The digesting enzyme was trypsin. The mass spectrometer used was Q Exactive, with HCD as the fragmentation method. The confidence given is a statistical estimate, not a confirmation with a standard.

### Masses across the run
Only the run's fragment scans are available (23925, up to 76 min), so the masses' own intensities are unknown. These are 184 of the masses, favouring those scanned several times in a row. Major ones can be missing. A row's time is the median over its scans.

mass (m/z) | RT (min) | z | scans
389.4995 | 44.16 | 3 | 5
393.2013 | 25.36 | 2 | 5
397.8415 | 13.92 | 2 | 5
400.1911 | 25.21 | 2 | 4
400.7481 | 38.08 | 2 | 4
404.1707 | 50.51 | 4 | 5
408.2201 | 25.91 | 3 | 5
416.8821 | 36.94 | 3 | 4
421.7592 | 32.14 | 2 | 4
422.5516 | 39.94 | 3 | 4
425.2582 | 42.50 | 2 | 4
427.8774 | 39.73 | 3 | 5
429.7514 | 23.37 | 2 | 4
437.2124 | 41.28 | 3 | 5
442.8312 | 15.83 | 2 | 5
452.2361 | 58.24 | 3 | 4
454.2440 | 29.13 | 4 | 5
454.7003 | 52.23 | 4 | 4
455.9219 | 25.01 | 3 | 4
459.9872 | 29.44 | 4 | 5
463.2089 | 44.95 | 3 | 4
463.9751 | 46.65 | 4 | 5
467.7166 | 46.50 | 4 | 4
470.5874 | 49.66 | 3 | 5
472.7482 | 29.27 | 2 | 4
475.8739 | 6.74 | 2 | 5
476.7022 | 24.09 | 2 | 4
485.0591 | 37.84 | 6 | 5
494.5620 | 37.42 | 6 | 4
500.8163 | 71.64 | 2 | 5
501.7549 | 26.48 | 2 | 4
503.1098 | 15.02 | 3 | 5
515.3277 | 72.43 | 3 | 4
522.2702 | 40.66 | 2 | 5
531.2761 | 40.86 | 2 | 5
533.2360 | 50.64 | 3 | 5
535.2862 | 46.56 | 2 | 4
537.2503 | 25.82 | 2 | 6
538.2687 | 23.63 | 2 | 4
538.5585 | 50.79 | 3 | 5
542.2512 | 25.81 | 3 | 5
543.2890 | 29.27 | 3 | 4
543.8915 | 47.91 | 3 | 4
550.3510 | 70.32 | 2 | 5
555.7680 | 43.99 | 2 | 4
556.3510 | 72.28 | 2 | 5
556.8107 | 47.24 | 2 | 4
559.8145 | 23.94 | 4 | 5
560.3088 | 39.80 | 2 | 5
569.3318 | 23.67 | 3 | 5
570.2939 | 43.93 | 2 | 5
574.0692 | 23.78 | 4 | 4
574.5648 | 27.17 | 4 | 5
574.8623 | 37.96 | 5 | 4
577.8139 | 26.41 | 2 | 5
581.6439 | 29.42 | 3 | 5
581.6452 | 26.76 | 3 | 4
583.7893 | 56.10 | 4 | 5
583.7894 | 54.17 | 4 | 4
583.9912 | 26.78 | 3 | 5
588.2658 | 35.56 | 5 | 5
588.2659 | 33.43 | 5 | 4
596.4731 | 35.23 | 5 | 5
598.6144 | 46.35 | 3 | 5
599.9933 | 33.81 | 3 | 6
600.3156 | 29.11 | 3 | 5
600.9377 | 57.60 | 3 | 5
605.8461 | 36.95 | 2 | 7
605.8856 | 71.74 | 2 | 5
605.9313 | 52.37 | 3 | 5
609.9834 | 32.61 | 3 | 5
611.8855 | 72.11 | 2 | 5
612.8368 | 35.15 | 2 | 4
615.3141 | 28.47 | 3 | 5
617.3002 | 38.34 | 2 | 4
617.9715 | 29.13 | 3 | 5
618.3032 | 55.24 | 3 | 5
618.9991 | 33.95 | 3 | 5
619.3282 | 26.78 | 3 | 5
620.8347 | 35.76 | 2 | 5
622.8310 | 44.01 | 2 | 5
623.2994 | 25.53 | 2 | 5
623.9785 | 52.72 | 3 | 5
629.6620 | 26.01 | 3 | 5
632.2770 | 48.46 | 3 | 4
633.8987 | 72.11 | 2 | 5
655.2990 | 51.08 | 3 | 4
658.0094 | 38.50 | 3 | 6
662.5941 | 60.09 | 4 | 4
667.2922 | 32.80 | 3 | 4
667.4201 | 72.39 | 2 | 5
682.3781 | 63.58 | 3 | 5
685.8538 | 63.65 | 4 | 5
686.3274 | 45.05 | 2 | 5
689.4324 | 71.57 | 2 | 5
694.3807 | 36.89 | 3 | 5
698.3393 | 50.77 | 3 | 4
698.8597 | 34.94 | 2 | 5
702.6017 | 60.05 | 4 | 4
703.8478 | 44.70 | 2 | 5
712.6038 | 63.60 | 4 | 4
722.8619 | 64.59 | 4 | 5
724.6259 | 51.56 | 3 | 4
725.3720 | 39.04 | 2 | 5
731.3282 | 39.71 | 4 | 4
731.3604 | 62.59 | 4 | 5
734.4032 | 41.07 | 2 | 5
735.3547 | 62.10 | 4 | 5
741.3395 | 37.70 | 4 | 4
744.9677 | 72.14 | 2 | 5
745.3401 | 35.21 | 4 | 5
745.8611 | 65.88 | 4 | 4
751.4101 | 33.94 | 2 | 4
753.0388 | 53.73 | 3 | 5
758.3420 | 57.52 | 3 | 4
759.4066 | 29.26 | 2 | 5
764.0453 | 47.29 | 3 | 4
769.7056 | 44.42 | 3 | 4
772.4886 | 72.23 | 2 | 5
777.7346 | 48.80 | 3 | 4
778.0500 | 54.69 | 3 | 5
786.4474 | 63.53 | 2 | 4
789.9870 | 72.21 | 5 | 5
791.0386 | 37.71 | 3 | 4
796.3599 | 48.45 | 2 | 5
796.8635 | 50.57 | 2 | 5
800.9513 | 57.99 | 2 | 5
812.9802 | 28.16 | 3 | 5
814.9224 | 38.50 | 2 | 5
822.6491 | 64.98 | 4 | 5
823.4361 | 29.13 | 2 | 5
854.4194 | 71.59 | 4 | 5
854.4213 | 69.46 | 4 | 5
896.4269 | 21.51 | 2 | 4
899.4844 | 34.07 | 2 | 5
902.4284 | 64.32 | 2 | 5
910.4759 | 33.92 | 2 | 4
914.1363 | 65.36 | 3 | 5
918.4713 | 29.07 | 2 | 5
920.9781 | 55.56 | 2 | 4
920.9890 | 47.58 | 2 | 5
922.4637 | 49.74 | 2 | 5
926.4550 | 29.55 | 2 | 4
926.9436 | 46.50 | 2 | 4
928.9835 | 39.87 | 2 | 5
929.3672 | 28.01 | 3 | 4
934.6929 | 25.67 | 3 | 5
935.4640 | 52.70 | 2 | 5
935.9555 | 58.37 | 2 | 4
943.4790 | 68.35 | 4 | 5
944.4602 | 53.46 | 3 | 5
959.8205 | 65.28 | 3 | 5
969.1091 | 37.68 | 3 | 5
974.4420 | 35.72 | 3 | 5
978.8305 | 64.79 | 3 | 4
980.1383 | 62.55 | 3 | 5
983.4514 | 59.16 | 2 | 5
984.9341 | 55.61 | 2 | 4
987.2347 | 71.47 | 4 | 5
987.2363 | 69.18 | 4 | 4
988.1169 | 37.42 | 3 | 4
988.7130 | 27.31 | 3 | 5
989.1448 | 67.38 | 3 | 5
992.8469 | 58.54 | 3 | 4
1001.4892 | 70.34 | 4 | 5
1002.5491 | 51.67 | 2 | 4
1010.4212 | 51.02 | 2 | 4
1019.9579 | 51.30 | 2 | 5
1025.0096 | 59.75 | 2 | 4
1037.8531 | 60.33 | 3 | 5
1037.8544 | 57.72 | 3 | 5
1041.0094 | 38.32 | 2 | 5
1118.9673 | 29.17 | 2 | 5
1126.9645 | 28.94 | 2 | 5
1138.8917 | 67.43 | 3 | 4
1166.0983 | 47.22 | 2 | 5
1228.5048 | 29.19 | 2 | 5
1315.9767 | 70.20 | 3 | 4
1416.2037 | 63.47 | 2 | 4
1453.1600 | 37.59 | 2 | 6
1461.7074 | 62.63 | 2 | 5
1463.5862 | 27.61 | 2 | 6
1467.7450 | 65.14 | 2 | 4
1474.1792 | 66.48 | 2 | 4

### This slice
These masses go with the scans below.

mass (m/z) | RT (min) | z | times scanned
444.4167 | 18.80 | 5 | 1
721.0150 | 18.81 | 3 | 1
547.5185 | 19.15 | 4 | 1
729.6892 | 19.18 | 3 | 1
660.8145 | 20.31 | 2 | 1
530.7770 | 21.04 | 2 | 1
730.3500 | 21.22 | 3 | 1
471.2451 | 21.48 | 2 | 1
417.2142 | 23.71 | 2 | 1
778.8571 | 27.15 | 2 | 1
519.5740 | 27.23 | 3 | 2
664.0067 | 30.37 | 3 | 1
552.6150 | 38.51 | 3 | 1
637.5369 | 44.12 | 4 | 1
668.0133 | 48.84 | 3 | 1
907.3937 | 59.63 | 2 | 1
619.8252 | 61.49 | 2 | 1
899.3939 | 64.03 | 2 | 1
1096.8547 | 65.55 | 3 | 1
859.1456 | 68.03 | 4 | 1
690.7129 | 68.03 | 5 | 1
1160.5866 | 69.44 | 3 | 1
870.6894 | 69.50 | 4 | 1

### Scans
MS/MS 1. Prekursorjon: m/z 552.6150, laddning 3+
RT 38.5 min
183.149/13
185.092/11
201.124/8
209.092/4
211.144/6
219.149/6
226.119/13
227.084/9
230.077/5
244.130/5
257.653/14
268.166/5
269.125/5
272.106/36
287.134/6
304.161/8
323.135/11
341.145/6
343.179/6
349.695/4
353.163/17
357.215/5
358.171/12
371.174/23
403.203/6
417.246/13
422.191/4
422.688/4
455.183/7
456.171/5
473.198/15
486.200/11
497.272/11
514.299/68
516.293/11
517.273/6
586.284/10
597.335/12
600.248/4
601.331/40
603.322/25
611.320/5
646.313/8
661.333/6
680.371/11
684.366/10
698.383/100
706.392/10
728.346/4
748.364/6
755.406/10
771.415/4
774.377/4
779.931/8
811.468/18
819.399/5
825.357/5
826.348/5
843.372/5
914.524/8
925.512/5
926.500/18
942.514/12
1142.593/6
Peak identities: y4 517.273, y5 +E 646.313, y6 +Q 774.377, b2 +[Delta:H(2)C(2)]-LQ 268.166
Peptide matches:
* [Delta:H(2)C(2)]-LQEKEDLQELNDR (40%)

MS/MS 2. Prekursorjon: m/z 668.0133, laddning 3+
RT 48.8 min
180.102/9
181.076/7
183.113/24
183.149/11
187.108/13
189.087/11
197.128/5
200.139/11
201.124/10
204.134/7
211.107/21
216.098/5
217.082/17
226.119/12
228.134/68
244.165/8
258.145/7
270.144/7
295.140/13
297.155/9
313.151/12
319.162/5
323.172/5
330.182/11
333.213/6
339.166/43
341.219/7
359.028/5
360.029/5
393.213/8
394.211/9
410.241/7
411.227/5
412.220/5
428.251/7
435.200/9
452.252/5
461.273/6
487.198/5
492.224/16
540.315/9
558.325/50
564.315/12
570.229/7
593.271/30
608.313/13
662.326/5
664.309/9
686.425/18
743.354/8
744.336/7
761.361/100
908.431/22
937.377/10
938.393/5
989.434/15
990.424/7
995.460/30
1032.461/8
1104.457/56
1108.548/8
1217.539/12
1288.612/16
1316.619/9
Peak identities: y3 +SVK 333.213, y5 +GA 461.273, y6 +P 558.325, y7 +K 686.425, b2 +PV 197.128, b10 1104.457, b11 +L 1217.539, b12 +V 1316.619, y6-H2O 540.315, a12 1288.612
Peptide matches:
* PVQMQQPGAELVKPGASVK, carrying a potassium ion in place of a proton (+37.956 Da) at an undetermined site (40%)

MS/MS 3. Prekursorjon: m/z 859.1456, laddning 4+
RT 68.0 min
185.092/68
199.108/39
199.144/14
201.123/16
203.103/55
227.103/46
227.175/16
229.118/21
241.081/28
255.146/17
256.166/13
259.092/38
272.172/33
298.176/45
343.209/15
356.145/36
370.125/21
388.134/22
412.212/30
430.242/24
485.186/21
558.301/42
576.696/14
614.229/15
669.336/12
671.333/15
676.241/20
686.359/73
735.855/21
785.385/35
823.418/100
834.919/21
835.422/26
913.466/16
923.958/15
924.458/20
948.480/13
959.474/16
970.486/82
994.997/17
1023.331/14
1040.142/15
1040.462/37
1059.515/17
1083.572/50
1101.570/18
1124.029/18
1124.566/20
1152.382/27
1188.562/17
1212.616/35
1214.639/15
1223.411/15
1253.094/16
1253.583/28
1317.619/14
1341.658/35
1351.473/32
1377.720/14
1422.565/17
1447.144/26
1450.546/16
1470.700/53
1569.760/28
Peak identities: none made
Peptide matches: not identified

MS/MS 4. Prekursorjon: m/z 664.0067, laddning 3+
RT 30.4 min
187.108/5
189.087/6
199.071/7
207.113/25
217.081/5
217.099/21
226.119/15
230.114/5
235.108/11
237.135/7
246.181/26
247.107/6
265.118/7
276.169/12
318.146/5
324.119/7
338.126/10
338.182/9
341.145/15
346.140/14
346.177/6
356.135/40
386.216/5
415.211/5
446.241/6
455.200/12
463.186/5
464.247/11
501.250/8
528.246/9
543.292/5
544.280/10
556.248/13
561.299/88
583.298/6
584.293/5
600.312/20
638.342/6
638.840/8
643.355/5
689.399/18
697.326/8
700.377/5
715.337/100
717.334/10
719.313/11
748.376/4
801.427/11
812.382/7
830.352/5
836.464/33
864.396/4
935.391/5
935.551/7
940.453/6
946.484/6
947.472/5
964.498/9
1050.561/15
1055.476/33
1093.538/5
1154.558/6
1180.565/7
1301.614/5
Peak identities: y4 464.247, y5 +P 561.299, y6 +K 689.399, y7 +F 836.464, y9 +DV 1050.561, y11^2 +PQ 638.342, b2 +TQ 230.114, b3 +R 386.216, b5 +VD 600.312, b6 +D 715.337, b7 +P 812.382, b8 +Q 940.453, b9 +D 1055.476, b9^2 528.246, b10 +V 1154.558, b11 +F 1301.614, y3-NH3 346.177, y4-H2O 446.241, y5-H2O 543.292, y5-NH3 544.280, b6-H2O 697.326, int TS 189.087, int PQ 226.119, int FK 276.169, int DPQ 341.145, y11^2 M+1 638.840
Peptide matches:
* TQRVDDPQDVFKPTTSR (99%)

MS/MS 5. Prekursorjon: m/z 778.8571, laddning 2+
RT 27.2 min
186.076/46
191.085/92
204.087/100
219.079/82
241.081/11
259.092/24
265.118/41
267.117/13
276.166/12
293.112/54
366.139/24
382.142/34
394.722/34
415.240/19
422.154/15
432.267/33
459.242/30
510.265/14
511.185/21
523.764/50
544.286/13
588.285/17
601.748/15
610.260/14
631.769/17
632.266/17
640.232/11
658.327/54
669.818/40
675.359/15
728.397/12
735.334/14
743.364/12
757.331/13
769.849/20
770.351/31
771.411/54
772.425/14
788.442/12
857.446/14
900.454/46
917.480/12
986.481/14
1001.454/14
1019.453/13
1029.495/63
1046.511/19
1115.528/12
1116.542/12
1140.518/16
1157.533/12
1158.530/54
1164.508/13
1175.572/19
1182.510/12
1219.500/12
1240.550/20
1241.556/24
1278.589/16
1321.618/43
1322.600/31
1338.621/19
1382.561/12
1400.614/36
Peak identities: y3 +TRR 432.267, y5 +NE 675.359, y6 +I 788.442, y6^2 394.722, y7 +E 917.480, y7^2 459.242, y8 +E 1046.511, y8^2 523.764, y9 +E 1175.572, y9^2 588.285, y10 +Y 1338.621, y10^2 669.818, y11^2 +M 735.334, b2 +SM 219.079, b3 +Y 382.142, b4 +E 511.185, b5 +E 640.232, y3-NH3 415.240, y4-NH3 544.286, y5-NH3 658.327, y6-NH3 771.411, y7-NH3 900.454, y8-NH3 1029.495, y9-NH3 1158.530, a2 191.085, precursor-H2O^2 769.849, int EE-H2O 241.081, int EE 259.092, int YE-CO 265.118, int YE 293.112, int YEE 422.154, precursor-H2O^2 M+1 770.351
Peptide matches:
* SMYEEEINETRR (99%)

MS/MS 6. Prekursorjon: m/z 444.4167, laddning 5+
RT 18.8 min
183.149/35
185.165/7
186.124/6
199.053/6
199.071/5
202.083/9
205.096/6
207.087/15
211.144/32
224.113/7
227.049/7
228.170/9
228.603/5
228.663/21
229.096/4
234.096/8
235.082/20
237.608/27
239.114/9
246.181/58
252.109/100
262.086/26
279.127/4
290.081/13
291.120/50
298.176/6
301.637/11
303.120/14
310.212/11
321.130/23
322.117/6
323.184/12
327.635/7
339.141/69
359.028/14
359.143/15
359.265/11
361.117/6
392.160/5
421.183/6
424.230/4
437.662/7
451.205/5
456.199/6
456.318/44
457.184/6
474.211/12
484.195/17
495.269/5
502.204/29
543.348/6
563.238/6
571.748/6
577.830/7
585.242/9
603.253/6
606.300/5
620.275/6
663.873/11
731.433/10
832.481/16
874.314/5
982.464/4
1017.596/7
Peak identities: y2 +VK 246.181, y3 +I 359.265, y4 +P 456.318, y4^2 228.663, y5 +S 543.348, y7 +ST 731.433, y8 +T 832.481, y9 +K[Carbamidomethyl] 1017.596, y10^2 +H 577.830, y12^2 +AT 663.873, b2 +HN 252.109, b3 +S 339.141, b4 +Y 502.204, b5 +T 603.253, y2-H2O 228.170, b2-H2O 234.096, b2-NH3 235.082, b3-H2O 321.130, b3-NH3 322.117, b4-H2O 484.195, b5-H2O 585.242, b7-H2O 874.314, b7-H2O^2 437.662, a2 224.113, a4 474.211, int PI-CO 183.149, int NS 202.083, int PI 211.144, int TH 239.114, int TC[Carbamidomethyl] 262.086, int C[Carbamidomethyl]E 290.081, int SPI 298.176, int PIV 310.212, int HK[Carbamidomethyl] 323.184, int C[Carbamidomethyl]EA 361.117, int THK[Carbamidomethyl] 424.230, int ATHK[Carbamidomethyl] 495.269
Peptide matches:
* HNSYTC[Carbamidomethyl]EATHK[Carbamidomethyl]TSTSPIVK (85%)

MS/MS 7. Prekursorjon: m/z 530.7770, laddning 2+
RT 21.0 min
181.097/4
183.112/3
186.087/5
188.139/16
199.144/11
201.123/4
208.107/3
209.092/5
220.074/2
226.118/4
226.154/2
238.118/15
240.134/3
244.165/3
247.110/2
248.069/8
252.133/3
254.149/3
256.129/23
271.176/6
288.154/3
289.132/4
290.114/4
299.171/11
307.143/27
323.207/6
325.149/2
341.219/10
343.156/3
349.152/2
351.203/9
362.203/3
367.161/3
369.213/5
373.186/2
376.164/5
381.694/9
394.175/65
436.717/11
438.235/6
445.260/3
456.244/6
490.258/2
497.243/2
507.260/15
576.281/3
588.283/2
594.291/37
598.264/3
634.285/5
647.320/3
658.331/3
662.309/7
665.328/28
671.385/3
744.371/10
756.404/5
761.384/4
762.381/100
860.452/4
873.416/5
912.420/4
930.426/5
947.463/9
Peak identities: y2 +C[Carbamidomethyl]K 307.143, y3 +S 394.175, y4 +I 507.260, y5 +S 594.291, y6 +A 665.328, y7 +P 762.381, y7^2 381.694, y9 +GQ 947.463, b3 +IGQ 299.171, y2-H2O 289.132, y2-NH3 290.114, y3-H2O 376.164, y5-H2O 576.281, y6-H2O 647.320, y7-H2O 744.371, y8-NH3 873.416, y8-H2O^2 436.717, y9-NH3 930.426, a3 271.176, int SI-H2O 183.112, int GQ 186.087, int SI 201.123, int SC[Carbamidomethyl]-CO 220.074, int QP 226.118, int PAS-H2O 238.118, int SC[Carbamidomethyl] 248.069, int PAS 256.129, int SIS 288.154, int PASI 369.213, int PASIS 456.244
Peptide matches:
* IGQPASISC[Carbamidomethyl]K (99%)

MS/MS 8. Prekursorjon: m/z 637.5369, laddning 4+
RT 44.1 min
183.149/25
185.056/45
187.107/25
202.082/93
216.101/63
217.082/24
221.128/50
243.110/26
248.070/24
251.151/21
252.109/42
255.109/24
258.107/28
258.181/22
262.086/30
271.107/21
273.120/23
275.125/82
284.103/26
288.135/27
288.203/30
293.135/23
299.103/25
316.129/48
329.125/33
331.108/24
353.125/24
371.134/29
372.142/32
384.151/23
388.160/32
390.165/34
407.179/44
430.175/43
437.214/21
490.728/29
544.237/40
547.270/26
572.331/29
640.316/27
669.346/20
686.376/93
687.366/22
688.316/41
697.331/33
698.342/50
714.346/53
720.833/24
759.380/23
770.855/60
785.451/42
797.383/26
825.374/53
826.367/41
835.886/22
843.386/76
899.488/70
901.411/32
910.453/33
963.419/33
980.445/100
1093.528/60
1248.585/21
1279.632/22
Peak identities: y2 +HH 293.135, y3 +N 407.179, y4 +H 544.237, y6 +GL 714.346, y7 +E 843.386, y8 +H 980.445, y8^2 490.728, y9 +L 1093.528, y9^2 547.270, y11 +SV 1279.632, y11^2 640.316, y13^2 +TC[Carbamidomethyl] 770.855, b2 +SN 202.082, b3 +W 388.160, y2-H2O 275.125, y7-H2O 825.374, y7-NH3 826.367, y8-NH3 963.419, y14-NH3^2 835.886, b2-NH3 185.056, b3-NH3 371.134, int AGN 243.110, int GNT-H2O 255.109, int EAG 258.107, int GNT 273.120, int NWE 430.175, int LHEG 437.214
Peptide matches:
* SNWEAGNTFTC[Carbamidomethyl]SVLHEGLHNHH (99%)

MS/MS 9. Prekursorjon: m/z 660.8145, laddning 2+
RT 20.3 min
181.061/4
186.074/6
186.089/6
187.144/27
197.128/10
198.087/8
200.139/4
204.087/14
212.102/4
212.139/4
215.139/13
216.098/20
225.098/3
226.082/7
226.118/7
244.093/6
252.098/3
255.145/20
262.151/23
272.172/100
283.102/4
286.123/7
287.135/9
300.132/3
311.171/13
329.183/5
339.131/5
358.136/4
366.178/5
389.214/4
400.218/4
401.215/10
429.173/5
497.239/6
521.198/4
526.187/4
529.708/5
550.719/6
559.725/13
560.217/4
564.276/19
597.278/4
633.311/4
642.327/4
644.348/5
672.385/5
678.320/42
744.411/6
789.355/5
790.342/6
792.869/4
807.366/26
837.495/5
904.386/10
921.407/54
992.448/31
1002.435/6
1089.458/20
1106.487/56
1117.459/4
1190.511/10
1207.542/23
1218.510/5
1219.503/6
Peak identities: y2 +PR 272.172, y3 +E 401.215, y4 +Y 564.276, y5 +N 678.320, y6 +E 807.366, y7 +N 921.407, y8 +A 992.448, y9 +N 1106.487, y10 +T 1207.542, b2 +IT 215.139, b3 +N 329.183, b4 +A 400.218, y2-NH3 255.145, y6-H2O 789.355, y6-NH3 790.342, y7-NH3 904.386, y9-NH3 1089.458, y10-NH3 1190.511, b2-H2O 197.128, b3-H2O 311.171, b5-NH3 497.239, a2 187.144, int NA 186.089, int TN-H2O 198.087, int TN 216.098, int NE-H2O 226.082, int NE 244.093, int TNA 287.135, int NAN 300.132, int NEN 358.136, int NANE 429.173, int NENY 521.198
Peptide matches:
* ITNANENYEPR (99%)

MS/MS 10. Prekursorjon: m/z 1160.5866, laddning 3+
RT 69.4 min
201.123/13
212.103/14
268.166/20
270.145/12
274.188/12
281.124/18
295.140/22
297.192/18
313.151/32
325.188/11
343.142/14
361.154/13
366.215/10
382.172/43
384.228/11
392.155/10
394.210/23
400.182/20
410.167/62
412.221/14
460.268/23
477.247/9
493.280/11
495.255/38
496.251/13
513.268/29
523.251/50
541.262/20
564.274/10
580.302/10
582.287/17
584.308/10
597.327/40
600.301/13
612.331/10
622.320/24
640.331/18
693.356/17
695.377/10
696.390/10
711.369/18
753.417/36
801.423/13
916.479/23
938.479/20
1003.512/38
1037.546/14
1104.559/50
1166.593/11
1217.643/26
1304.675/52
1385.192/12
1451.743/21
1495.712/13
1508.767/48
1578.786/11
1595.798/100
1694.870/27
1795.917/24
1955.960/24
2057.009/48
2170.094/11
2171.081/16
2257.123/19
Peak identities: y2 +VR 274.188, y3 +W 460.268, y4 +H 597.327, y5 +V 696.390, y6 +G 753.417, y7 +Y 916.479, y8 +S 1003.512, y9 +T 1104.559, y10 +L 1217.643, y11 +S 1304.675, y12 +F 1451.743, y13 +G 1508.767, y14 +S 1595.798, y15 +V 1694.870, y16 +T 1795.917, y17 +C[Carbamidomethyl] 1955.960, y18 +T 2057.009, y19 +I 2170.094, y20 +S 2257.123, y25^2 1385.192, b6 541.262, b7 +V 640.331, b8 +A 711.369, y4-NH3 580.302, y14-NH3 1578.786, b5-H2O 410.167, b6-H2O 523.251, b7-H2O 622.320, b8-H2O 693.356, a6 513.268, int SL 201.123, int GPG 212.103, int PGL 268.166, int PSQ-H2O 295.140, int PSQ 313.151, int GPGL 325.188, int C[Carbamidomethyl]TV-H2O 343.142, int C[Carbamidomethyl]TV 361.154, int PSQS 400.182, int PSQSLS 600.301, y19 M+1 2171.081
Peptide matches:
* ESGPGLVAPSQSLSITC[Carbamidomethyl]TVSGFSLTSYGVHWVR (99%)

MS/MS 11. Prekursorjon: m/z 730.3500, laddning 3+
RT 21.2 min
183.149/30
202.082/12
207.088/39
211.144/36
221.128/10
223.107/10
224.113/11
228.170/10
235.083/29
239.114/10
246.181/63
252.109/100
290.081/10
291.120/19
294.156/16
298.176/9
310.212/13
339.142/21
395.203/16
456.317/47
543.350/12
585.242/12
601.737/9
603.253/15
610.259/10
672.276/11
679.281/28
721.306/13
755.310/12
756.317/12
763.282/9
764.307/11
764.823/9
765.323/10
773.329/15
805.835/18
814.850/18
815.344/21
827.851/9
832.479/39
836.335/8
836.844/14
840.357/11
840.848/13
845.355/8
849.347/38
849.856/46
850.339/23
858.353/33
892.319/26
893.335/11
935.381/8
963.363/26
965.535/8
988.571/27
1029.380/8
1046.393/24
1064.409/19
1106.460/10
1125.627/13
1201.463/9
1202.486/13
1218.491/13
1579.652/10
Peak identities: none made
Peptide matches: no peptide assigned

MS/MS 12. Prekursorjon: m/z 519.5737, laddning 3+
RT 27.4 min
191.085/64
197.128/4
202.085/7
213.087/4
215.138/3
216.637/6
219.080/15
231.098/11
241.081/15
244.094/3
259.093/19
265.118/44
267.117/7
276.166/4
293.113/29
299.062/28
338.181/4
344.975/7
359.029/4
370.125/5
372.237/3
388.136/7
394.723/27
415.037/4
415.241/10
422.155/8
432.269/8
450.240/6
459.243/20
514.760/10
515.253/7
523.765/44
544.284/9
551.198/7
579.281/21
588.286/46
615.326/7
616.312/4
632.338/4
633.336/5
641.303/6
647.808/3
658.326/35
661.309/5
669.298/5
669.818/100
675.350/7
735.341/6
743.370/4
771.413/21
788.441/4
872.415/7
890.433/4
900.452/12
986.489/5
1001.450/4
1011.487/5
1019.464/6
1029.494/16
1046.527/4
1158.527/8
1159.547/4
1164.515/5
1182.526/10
Same neutral mass as scan 5, in a different charge state and at about the same time. Recurring here: that scan's y6, y6^2, y7^2, y8, y8^2, y9^2, y10^2 and y11^2.
Peak identities: y3 +TRR 432.269, y3^2 216.637, y5 +NE 675.350, y5^2 338.181, y6 +I 788.441, y6^2 394.723, y7^2 +E 459.243, y8 +E 1046.527, y8^2 523.765, y9^2 +E 588.286, y10^2 +Y 669.818, y11^2 +M 735.341, b2 +SM 219.080, y3-NH3 415.241, y4-NH3 544.284, y5-NH3 658.326, y6-NH3 771.413, y7-NH3 900.452, y7-H2O^2 450.240, y8-NH3 1029.494, y8-H2O^2 514.760, y8-NH3^2 515.253, y9-NH3 1158.527, y9-H2O^2 579.281, y10-NH3^2 661.309, a2 191.085, int ET-H2O 213.087, int ET 231.098, int EE-H2O 241.081, int NE 244.094, int EE 259.093, int YE-CO 265.118, int YE 293.113, int EEE-H2O 370.125, int EEE 388.136, int YEE 422.155, int YEEE 551.198
Peptide matches:
* SMYEEEINETRR (99%)

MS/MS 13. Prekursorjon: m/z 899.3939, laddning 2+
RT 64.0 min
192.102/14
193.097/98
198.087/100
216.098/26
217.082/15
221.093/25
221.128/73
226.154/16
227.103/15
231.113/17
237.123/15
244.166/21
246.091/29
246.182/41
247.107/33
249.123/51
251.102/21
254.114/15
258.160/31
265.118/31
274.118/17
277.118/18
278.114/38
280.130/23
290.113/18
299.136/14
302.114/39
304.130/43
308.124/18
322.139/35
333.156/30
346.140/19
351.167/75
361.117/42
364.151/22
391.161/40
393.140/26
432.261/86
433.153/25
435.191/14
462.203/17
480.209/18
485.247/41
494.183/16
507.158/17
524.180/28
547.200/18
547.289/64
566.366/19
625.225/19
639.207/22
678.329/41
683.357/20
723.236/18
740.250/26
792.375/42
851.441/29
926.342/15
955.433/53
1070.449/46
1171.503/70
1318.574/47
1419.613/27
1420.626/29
Peak identities: y2 +VK 246.182, y3 +W 432.261, y4 +D 547.289, y5 +M 678.329, y6 +N 792.375, y7 +Y 955.433, y8 +D 1070.449, y9 +T 1171.503, y10 +F 1318.574, y11 +T 1419.613, b3 +ASG 216.098, b5 +YT 480.209, b3-H2O 198.087, b5-H2O 462.203, int SGY-H2O 290.113, int GYT-H2O 304.130, int SGY 308.124, int GYT 322.139, int FTD-H2O 346.140, int NMD 361.117, int FTD 364.151, int DYN 393.140, int MDW 433.153, int DYNM 524.180, int NMDW 547.200, y11 M+1 1420.626
Peptide matches:
* ASGYTFTDYNMDWVK (99%)

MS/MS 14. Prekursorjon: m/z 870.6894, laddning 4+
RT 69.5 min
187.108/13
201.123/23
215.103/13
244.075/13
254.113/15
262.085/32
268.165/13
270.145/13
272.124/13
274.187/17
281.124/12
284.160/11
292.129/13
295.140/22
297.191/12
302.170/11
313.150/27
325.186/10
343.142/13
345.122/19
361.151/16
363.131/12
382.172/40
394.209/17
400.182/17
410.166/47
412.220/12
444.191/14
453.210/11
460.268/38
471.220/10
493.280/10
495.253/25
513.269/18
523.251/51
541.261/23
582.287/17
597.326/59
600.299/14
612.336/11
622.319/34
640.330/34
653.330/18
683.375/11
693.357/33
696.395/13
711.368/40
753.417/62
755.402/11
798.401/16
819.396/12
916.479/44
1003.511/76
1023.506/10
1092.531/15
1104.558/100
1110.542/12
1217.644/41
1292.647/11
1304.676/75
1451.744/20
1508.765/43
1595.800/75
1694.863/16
The same neutral mass as scan 10, in a different charge state and at about the same time. The peaks in common include that scan's y8, y9, y10, y11, y12, y13, y14 and y15.
Peak identities: y2 +VR 274.187, y3 +W 460.268, y4 +H 597.326, y5 +V 696.395, y6 +G 753.417, y7 +Y 916.479, y8 +S 1003.511, y9 +T 1104.558, y10 +L 1217.644, y11 +S 1304.676, y12 +F 1451.744, y13 +G 1508.765, y14 +S 1595.800, y14^2 798.401, y15 +V 1694.863, b6 541.261, b7 +V 640.330, b8 +A 711.368, b11 +PSQ 1023.506, b12 +S 1110.542, b5-H2O 410.166, b6-H2O 523.251, b7-H2O 622.319, b8-H2O 693.357, b12-H2O 1092.531, b14-H2O 1292.647, a6 513.269, a7 612.336, a8 683.375, int VS 187.108, int SL 201.123, int TC[Carbamidomethyl]-H2O 244.075, int TC[Carbamidomethyl] 262.085, int PGL 268.165, int SIT-H2O 284.160, int SGF 292.129, int PSQ-H2O 295.140, int SIT 302.170, int PSQ 313.150, int GPGL 325.186, int C[Carbamidomethyl]TV-H2O 343.142, int TC[Carbamidomethyl]T-H2O 345.122, int C[Carbamidomethyl]TV 361.151, int TC[Carbamidomethyl]T 363.131, int PSQS 400.182, int PSQSLS 600.299
Peptide matches:
* ESGPGLVAPSQSLSITC[Carbamidomethyl]TVSGFSLTSYGVHWVR (99%)

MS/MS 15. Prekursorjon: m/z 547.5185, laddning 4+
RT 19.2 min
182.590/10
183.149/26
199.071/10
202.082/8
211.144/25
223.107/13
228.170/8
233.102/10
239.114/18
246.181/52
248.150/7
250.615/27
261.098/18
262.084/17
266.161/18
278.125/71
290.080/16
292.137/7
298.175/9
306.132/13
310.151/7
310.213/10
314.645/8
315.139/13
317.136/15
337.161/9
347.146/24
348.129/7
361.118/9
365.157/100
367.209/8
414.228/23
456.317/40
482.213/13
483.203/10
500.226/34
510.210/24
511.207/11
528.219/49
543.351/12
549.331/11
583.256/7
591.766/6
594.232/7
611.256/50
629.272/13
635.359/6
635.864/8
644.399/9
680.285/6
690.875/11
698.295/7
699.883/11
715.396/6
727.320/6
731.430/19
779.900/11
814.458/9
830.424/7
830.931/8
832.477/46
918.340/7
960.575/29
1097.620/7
Compared with scan 6, this peptide measures about 31.00 Da lighter. Recurring here: that scan's y2, y4, y5, y7 and y8.
Peak identities: y2 +VK 246.181, y4 +PI 456.317, y5 +S 543.351, y6 +T 644.399, y7 +S 731.430, y8 +T 832.477, y9 +K 960.575, y10 +H 1097.620, y12^2 +AT 635.359, y13^2 +E 699.883, y14^2 +C[Carbamidomethyl] 779.900, y15^2 +T 830.424, b2 +[Delta:H(2)C(2)]-HN 278.125, b3 +S 365.157, b4 +Y 528.219, b5 +T 629.272, b5^2 315.139, b7 +C[Carbamidomethyl]E 918.340, y2-H2O 228.170, y8-H2O 814.458, y13-H2O^2 690.875, b2-NH3 261.098, b3-H2O 347.146, b3-NH3 348.129, b4-H2O 510.210, b5-H2O 611.256, b5-H2O^2 306.132, a3 337.161, a4 500.226, int PI-CO 183.149, int NS 202.082, int PI 211.144, int TH 239.114, int TC[Carbamidomethyl] 262.084, int HK 266.161, int C[Carbamidomethyl]E 290.080, int SPI 298.175, int ATH 310.151, int PIV 310.213, int C[Carbamidomethyl]EA 361.118, int THK 367.209, y12^2 M+1 635.864, y15^2 M+1 830.931
Peptide matches:
* [Delta:H(2)C(2)]-HNSYTC[Carbamidomethyl]EATHKTSTSPIVK (85%)

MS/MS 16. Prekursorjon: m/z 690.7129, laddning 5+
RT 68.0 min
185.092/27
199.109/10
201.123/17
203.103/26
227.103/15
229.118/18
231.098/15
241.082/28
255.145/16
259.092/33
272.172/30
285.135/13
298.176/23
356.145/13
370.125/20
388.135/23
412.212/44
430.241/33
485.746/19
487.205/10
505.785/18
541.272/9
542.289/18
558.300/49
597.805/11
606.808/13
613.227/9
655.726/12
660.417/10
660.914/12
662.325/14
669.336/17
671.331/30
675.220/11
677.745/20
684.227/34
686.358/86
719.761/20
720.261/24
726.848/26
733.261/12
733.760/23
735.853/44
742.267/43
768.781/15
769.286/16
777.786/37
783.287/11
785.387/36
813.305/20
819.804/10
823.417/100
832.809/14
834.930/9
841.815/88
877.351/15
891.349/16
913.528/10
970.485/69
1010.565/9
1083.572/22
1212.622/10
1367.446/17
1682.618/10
Peak identities: y2 +PR 272.172, y4 +GT 430.241, y5 +Q 558.300, y6 +Q 686.358, y7 +H 823.417, y7^2 412.212, y8 +F 970.485, y8^2 485.746, y9 +L 1083.572, y10 +E 1212.622, y10^2 606.808, y12^2 +EE 735.853, y13^2 +V 785.387, b2 +TT 203.103, b6 671.331, b15 1682.618, y2-NH3 255.145, y5-NH3 541.272, y6-NH3 669.336, y10-H2O^2 597.805, y11-H2O^2 662.325, y12-H2O^2 726.848, b2-H2O 185.092, b3-H2O 298.176, int TP 199.109, int VE-CO 201.123, int PE 227.103, int VE 229.118, int EE-CO 231.098, int EE-H2O 241.082, int EE 259.092, int FH 285.135, int PEE 356.145, int EEE-H2O 370.125, int EEE 388.135, int VEEE 487.205
Peptide matches:
* TTIPEEEEEEEEAAGVVVEEELFHQQGTPR, carrying a calcium ion in place of two protons (+37.947 Da) at an undetermined site (90%)

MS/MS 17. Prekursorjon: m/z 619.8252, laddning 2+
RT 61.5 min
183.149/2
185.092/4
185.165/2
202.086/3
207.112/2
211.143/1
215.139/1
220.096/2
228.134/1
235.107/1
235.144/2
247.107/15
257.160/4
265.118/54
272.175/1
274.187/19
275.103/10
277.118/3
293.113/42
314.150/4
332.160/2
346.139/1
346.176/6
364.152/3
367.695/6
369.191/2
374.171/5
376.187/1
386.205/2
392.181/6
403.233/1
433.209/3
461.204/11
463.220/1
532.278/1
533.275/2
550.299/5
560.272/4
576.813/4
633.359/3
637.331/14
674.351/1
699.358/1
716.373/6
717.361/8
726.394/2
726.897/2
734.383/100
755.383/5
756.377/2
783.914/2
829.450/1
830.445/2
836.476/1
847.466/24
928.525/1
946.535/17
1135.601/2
Peak identities: y2 +VR 274.187, y3 +E 403.233, y4 +F 550.299, y5 +S 637.331, y6 +P 734.383, y6^2 367.695, y7 +L 847.466, y8 +V 946.535, b2 +EY 293.113, b3 +V 392.181, y2-NH3 257.160, y3-NH3 386.205, y4-NH3 533.275, y6-H2O 716.373, y6-NH3 717.361, y7-H2O 829.450, y7-NH3 830.445, y8-H2O 928.525, b2-H2O 275.103, b3-H2O 374.171, a2 265.118, int LP-CO 183.149, int PS 185.092, int SF-CO 207.112, int LP 211.143, int SF 235.107, int FE 277.118, int PSF-H2O 314.150, int PSF 332.160, int SFE-H2O 346.139, int SFE 364.152, int FEV 376.187, int PSFE 461.204, int SFEV 463.220, int PSFEV 560.272
Peptide matches:
* EYVLPSFEVR (99%)

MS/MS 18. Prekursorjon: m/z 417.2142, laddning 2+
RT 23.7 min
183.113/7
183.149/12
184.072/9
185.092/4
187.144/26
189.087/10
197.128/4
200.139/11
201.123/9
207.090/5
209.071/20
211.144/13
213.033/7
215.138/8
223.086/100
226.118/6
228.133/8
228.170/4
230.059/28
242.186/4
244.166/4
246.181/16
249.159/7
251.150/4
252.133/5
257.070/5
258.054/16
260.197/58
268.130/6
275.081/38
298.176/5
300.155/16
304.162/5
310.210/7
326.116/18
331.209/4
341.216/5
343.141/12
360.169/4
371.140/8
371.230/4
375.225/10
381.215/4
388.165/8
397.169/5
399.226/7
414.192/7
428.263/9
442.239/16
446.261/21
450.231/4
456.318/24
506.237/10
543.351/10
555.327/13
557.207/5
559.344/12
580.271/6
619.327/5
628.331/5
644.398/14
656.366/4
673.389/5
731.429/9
Peak identities: y2 +IK 260.197, y3 +D 375.225, y4 +A 446.261, y5 +I 559.344, y6 +N 673.389, b2 +C[Carbamidomethyl]N 275.081, b3 +I 388.165, y2-H2O 242.186, y6-NH3 656.366, b2-H2O 257.070, b2-NH3 258.054, b3-NH3 371.140, b5-NH3 557.207, a3 360.169, int IAD 300.155
Peptide matches:
* C[Carbamidomethyl]NIADIK (98%)
Looks chimeric with: TSTSPIVK [z=2] - b2 189.087, y2 246.181, y4 456.318, y5 543.351, y6 644.398, y7 731.429

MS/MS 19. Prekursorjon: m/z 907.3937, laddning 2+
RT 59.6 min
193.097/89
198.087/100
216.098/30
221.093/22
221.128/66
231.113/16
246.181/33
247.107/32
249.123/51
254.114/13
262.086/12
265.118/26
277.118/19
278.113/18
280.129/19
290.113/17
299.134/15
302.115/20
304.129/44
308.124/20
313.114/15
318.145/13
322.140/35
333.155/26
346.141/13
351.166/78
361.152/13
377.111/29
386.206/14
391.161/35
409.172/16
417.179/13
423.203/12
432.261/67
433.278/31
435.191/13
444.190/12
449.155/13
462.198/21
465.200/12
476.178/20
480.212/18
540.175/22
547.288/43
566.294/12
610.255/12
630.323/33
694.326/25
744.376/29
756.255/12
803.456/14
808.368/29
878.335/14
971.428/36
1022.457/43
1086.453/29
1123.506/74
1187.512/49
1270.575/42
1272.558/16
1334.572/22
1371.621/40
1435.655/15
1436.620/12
Compared with scan 13, this peptide measures about 16.00 Da heavier. The peaks in common include that scan's b3, b5, y2, y3 and y4. Shifted by that mass: that scan's y5 to 694.326, y6 to 808.368, y7 to 971.428, y8 to 1086.453, y9 to 1187.512.
Peak identities: y2 +VK 246.181, y3 +W 432.261, y4 +D 547.288, y5 +M[Oxidation] 694.326, y6 +N 808.368, y7 +Y 971.428, y8 +D 1086.453, y9 +T 1187.512, y10 +F 1334.572, b3 +ASG 216.098, b5 +YT 480.212, y5-CH4SO 630.323, y8-CH4SO 1022.457, y9-CH4SO 1123.506, y10-CH4SO 1270.575, y11-CH4SO 1371.621, b3-H2O 198.087, b4-H2O 361.152, b5-H2O 462.198, int SGY-H2O 290.113, int GYT-H2O 304.129, int SGY 308.124, int GYT 322.140, int NM[Oxidation]D 377.111, int SGYT 409.172, int TFTD 465.200, int DYNM[Oxidation] 540.175
Peptide matches:
* ASGYTFTDYNM[Oxidation]DWVK (99%)

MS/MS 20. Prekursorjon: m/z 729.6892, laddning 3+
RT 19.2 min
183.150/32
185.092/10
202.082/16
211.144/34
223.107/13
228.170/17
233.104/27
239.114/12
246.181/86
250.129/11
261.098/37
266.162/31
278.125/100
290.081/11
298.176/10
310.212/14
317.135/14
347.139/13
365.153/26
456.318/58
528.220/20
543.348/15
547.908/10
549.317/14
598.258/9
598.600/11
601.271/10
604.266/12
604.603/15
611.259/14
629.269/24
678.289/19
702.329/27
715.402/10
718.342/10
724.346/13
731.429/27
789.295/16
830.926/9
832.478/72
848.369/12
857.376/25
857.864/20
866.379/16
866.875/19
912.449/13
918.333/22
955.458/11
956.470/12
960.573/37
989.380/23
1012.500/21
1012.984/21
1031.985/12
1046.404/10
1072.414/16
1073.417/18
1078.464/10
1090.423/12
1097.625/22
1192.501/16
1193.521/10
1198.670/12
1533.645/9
Same neutral mass as scan 15, at another charge and at about the same time. Recurring here: that scan's b7, y2, y4, y5, y7, y8, y9 and y10.
Peak identities: y2 +VK 246.181, y4 +PI 456.318, y5 +S 543.348, y7 +ST 731.429, y8 +T 832.478, y9 +K 960.573, y10 +H 1097.625, y10^2 549.317, y11 +T 1198.670, y17^2 955.458, y18^2 +N 1012.500, b2 +[Delta:H(2)C(2)]-HN 278.125, b3 +S 365.153, b4 +Y 528.220, b5 +T 629.269, b6 +C[Carbamidomethyl] 789.295, b7 +E 918.333, b8 +A 989.380, b9 +T 1090.423, b11^2 +HK 678.289, b15^2 866.379, y2-H2O 228.170, b2-NH3 261.098, b3-H2O 347.139, b5-H2O 611.259, b9-H2O 1072.414, b9-NH3 1073.417, b15-H2O^2 857.376, b15-NH3^2 857.864, a2 250.129, a5 601.271, int PI-CO 183.150, int SP 185.092, int NS 202.082, int PI 211.144, int TH 239.114, int HK 266.162, int C[Carbamidomethyl]E 290.081, int SPI 298.176, int PIV 310.212, b15^2 M+1 866.875
Peptide matches:
* [Delta:H(2)C(2)]-HNSYTC[Carbamidomethyl]EATHKTSTSPIVK (75%)

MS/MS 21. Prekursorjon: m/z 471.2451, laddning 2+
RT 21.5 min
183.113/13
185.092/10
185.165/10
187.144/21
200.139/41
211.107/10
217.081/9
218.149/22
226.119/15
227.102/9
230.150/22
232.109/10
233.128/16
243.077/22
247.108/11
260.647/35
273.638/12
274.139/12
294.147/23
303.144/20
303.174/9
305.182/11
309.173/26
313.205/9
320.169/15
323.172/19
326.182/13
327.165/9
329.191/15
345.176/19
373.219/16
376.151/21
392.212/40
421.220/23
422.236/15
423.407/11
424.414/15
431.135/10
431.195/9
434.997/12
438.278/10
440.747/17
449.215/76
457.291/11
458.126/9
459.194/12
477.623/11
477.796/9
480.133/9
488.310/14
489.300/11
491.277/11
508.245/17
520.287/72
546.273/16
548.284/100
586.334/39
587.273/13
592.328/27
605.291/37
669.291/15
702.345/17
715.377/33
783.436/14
Peak identities: none made
Peptide matches: unknown

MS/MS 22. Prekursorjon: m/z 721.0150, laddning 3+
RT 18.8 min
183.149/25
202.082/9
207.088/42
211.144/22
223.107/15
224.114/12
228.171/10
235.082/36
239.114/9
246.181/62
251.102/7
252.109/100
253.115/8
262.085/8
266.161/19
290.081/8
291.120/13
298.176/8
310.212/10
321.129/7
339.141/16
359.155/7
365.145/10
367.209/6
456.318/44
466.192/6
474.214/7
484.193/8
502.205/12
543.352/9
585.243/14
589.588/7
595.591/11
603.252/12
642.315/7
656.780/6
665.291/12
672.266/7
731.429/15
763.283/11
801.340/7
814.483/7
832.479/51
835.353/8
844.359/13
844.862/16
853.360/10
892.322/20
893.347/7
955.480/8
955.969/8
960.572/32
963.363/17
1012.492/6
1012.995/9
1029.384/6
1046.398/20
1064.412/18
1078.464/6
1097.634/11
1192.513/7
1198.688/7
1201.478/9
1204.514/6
Relative to scan 6, this peptide measures about 57.02 Da lighter. Shared peaks include that scan's b3, b4, b5, y2, y4, y5, y7 and y8. Moved by the same mass: that scan's y9 to 960.572.
Peak identities: y2 +VK 246.181, y4 +PI 456.318, y5 +S 543.352, y7 +ST 731.429, y8 +T 832.479, y9 +K 960.572, y10 +H 1097.634, y11 +T 1198.688, y18^2 1012.492, b2 +HN 252.109, b3 +S 339.141, b4 +Y 502.205, b5 +T 603.252, b6 +C[Carbamidomethyl] 763.283, b7 +E 892.322, b8 +A 963.363, b9 +T 1064.412, b10 +H 1201.478, b11^2 +K 665.291, b15^2 853.360, y2-H2O 228.171, b2-NH3 235.082, b3-H2O 321.129, b4-H2O 484.193, b5-H2O 585.243, b9-H2O 1046.398, b14-NH3^2 801.340, b15-H2O^2 844.359, a2 224.114, int PI-CO 183.149, int NS 202.082, int PI 211.144, int SY-CO 223.107, int TH 239.114, int SY 251.102, int TC[Carbamidomethyl] 262.085, int HK 266.161, int C[Carbamidomethyl]E 290.081, int SPI 298.176, int PIV 310.212, int NSY 365.145, int THK 367.209, int NSYT 466.192, b15-H2O^2 M+1 844.862, y18^2 M+1 1012.995
Peptide matches:
* HNSYTC[Carbamidomethyl]EATHKTSTSPIVK (99%)

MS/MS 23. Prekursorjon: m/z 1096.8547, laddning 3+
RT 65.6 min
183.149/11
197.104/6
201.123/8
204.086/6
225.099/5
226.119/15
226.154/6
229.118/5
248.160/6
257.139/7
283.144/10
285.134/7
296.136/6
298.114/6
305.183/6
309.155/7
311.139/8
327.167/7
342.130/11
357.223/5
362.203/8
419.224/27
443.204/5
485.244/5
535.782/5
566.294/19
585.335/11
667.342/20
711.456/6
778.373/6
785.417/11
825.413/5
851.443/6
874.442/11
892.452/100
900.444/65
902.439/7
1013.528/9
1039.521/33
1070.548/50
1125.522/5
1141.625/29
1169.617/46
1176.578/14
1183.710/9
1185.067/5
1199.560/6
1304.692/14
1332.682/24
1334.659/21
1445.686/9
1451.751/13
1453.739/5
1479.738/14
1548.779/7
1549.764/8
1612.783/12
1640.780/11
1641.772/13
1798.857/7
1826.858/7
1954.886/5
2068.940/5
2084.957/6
Peak identities: y2 +TK 248.160, y3 +G 305.183, y4 +G 362.203, y5 +G 419.224, y6 +F 566.294, y7 +T 667.342, b2 +IS 201.123, b3 +R 357.223, b5 +VE 585.335, b7 +AE 785.417, b8 +D 900.444, b9 +L 1013.528, b10 +G 1070.548, b10^2 535.782, b11 +V 1169.617, b12 +Y 1332.682, a11 1141.625, a12 1304.692
Peptide matches:
* ISRVEAEDLGVYYC[Carbamidomethyl]FQGSHFPYTFGGGTK via the M+3 peak (98%)

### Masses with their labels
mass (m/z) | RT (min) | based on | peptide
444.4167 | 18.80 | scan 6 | HNSYTC[Carbamidomethyl]EATHK[Carbamidomethyl]TSTSPIVK
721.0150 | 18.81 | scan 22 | HNSYTC[Carbamidomethyl]EATHKTSTSPIVK
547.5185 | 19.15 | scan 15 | [Delta:H(2)C(2)]-HNSYTC[Carbamidomethyl]EATHKTSTSPIVK
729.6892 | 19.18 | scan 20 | [Delta:H(2)C(2)]-HNSYTC[Carbamidomethyl]EATHKTSTSPIVK (uncertain)
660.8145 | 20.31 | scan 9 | ITNANENYEPR
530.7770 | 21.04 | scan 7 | IGQPASISC[Carbamidomethyl]K
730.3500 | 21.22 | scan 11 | unknown
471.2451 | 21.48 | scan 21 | unknown
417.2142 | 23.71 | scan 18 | C[Carbamidomethyl]NIADIK
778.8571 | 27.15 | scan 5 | SMYEEEINETRR
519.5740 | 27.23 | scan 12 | SMYEEEINETRR
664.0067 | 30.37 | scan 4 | TQRVDDPQDVFKPTTSR
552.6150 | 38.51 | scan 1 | [Delta:H(2)C(2)]-LQEKEDLQELNDR (only a guess)
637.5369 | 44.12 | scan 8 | SNWEAGNTFTC[Carbamidomethyl]SVLHEGLHNHH
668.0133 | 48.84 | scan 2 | PVQMQQPGAELVKPGASVK plus a potassium ion in place of a proton (+37.956 Da), site not determined (only a guess)
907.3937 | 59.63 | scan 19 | ASGYTFTDYNM[Oxidation]DWVK
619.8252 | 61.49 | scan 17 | EYVLPSFEVR
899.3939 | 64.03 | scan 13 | ASGYTFTDYNMDWVK
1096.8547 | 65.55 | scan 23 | ISRVEAEDLGVYYC[Carbamidomethyl]FQGSHFPYTFGGGTK via the M+3 peak
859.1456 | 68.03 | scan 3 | unknown
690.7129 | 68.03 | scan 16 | TTIPEEEEEEEEAAGVVVEEELFHQQGTPR with a calcium ion in place of two protons (+37.947 Da); the site is not settled
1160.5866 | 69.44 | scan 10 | ESGPGLVAPSQSLSITC[Carbamidomethyl]TVSGFSLTSYGVHWVR
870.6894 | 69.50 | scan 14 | ESGPGLVAPSQSLSITC[Carbamidomethyl]TVSGFSLTSYGVHWVR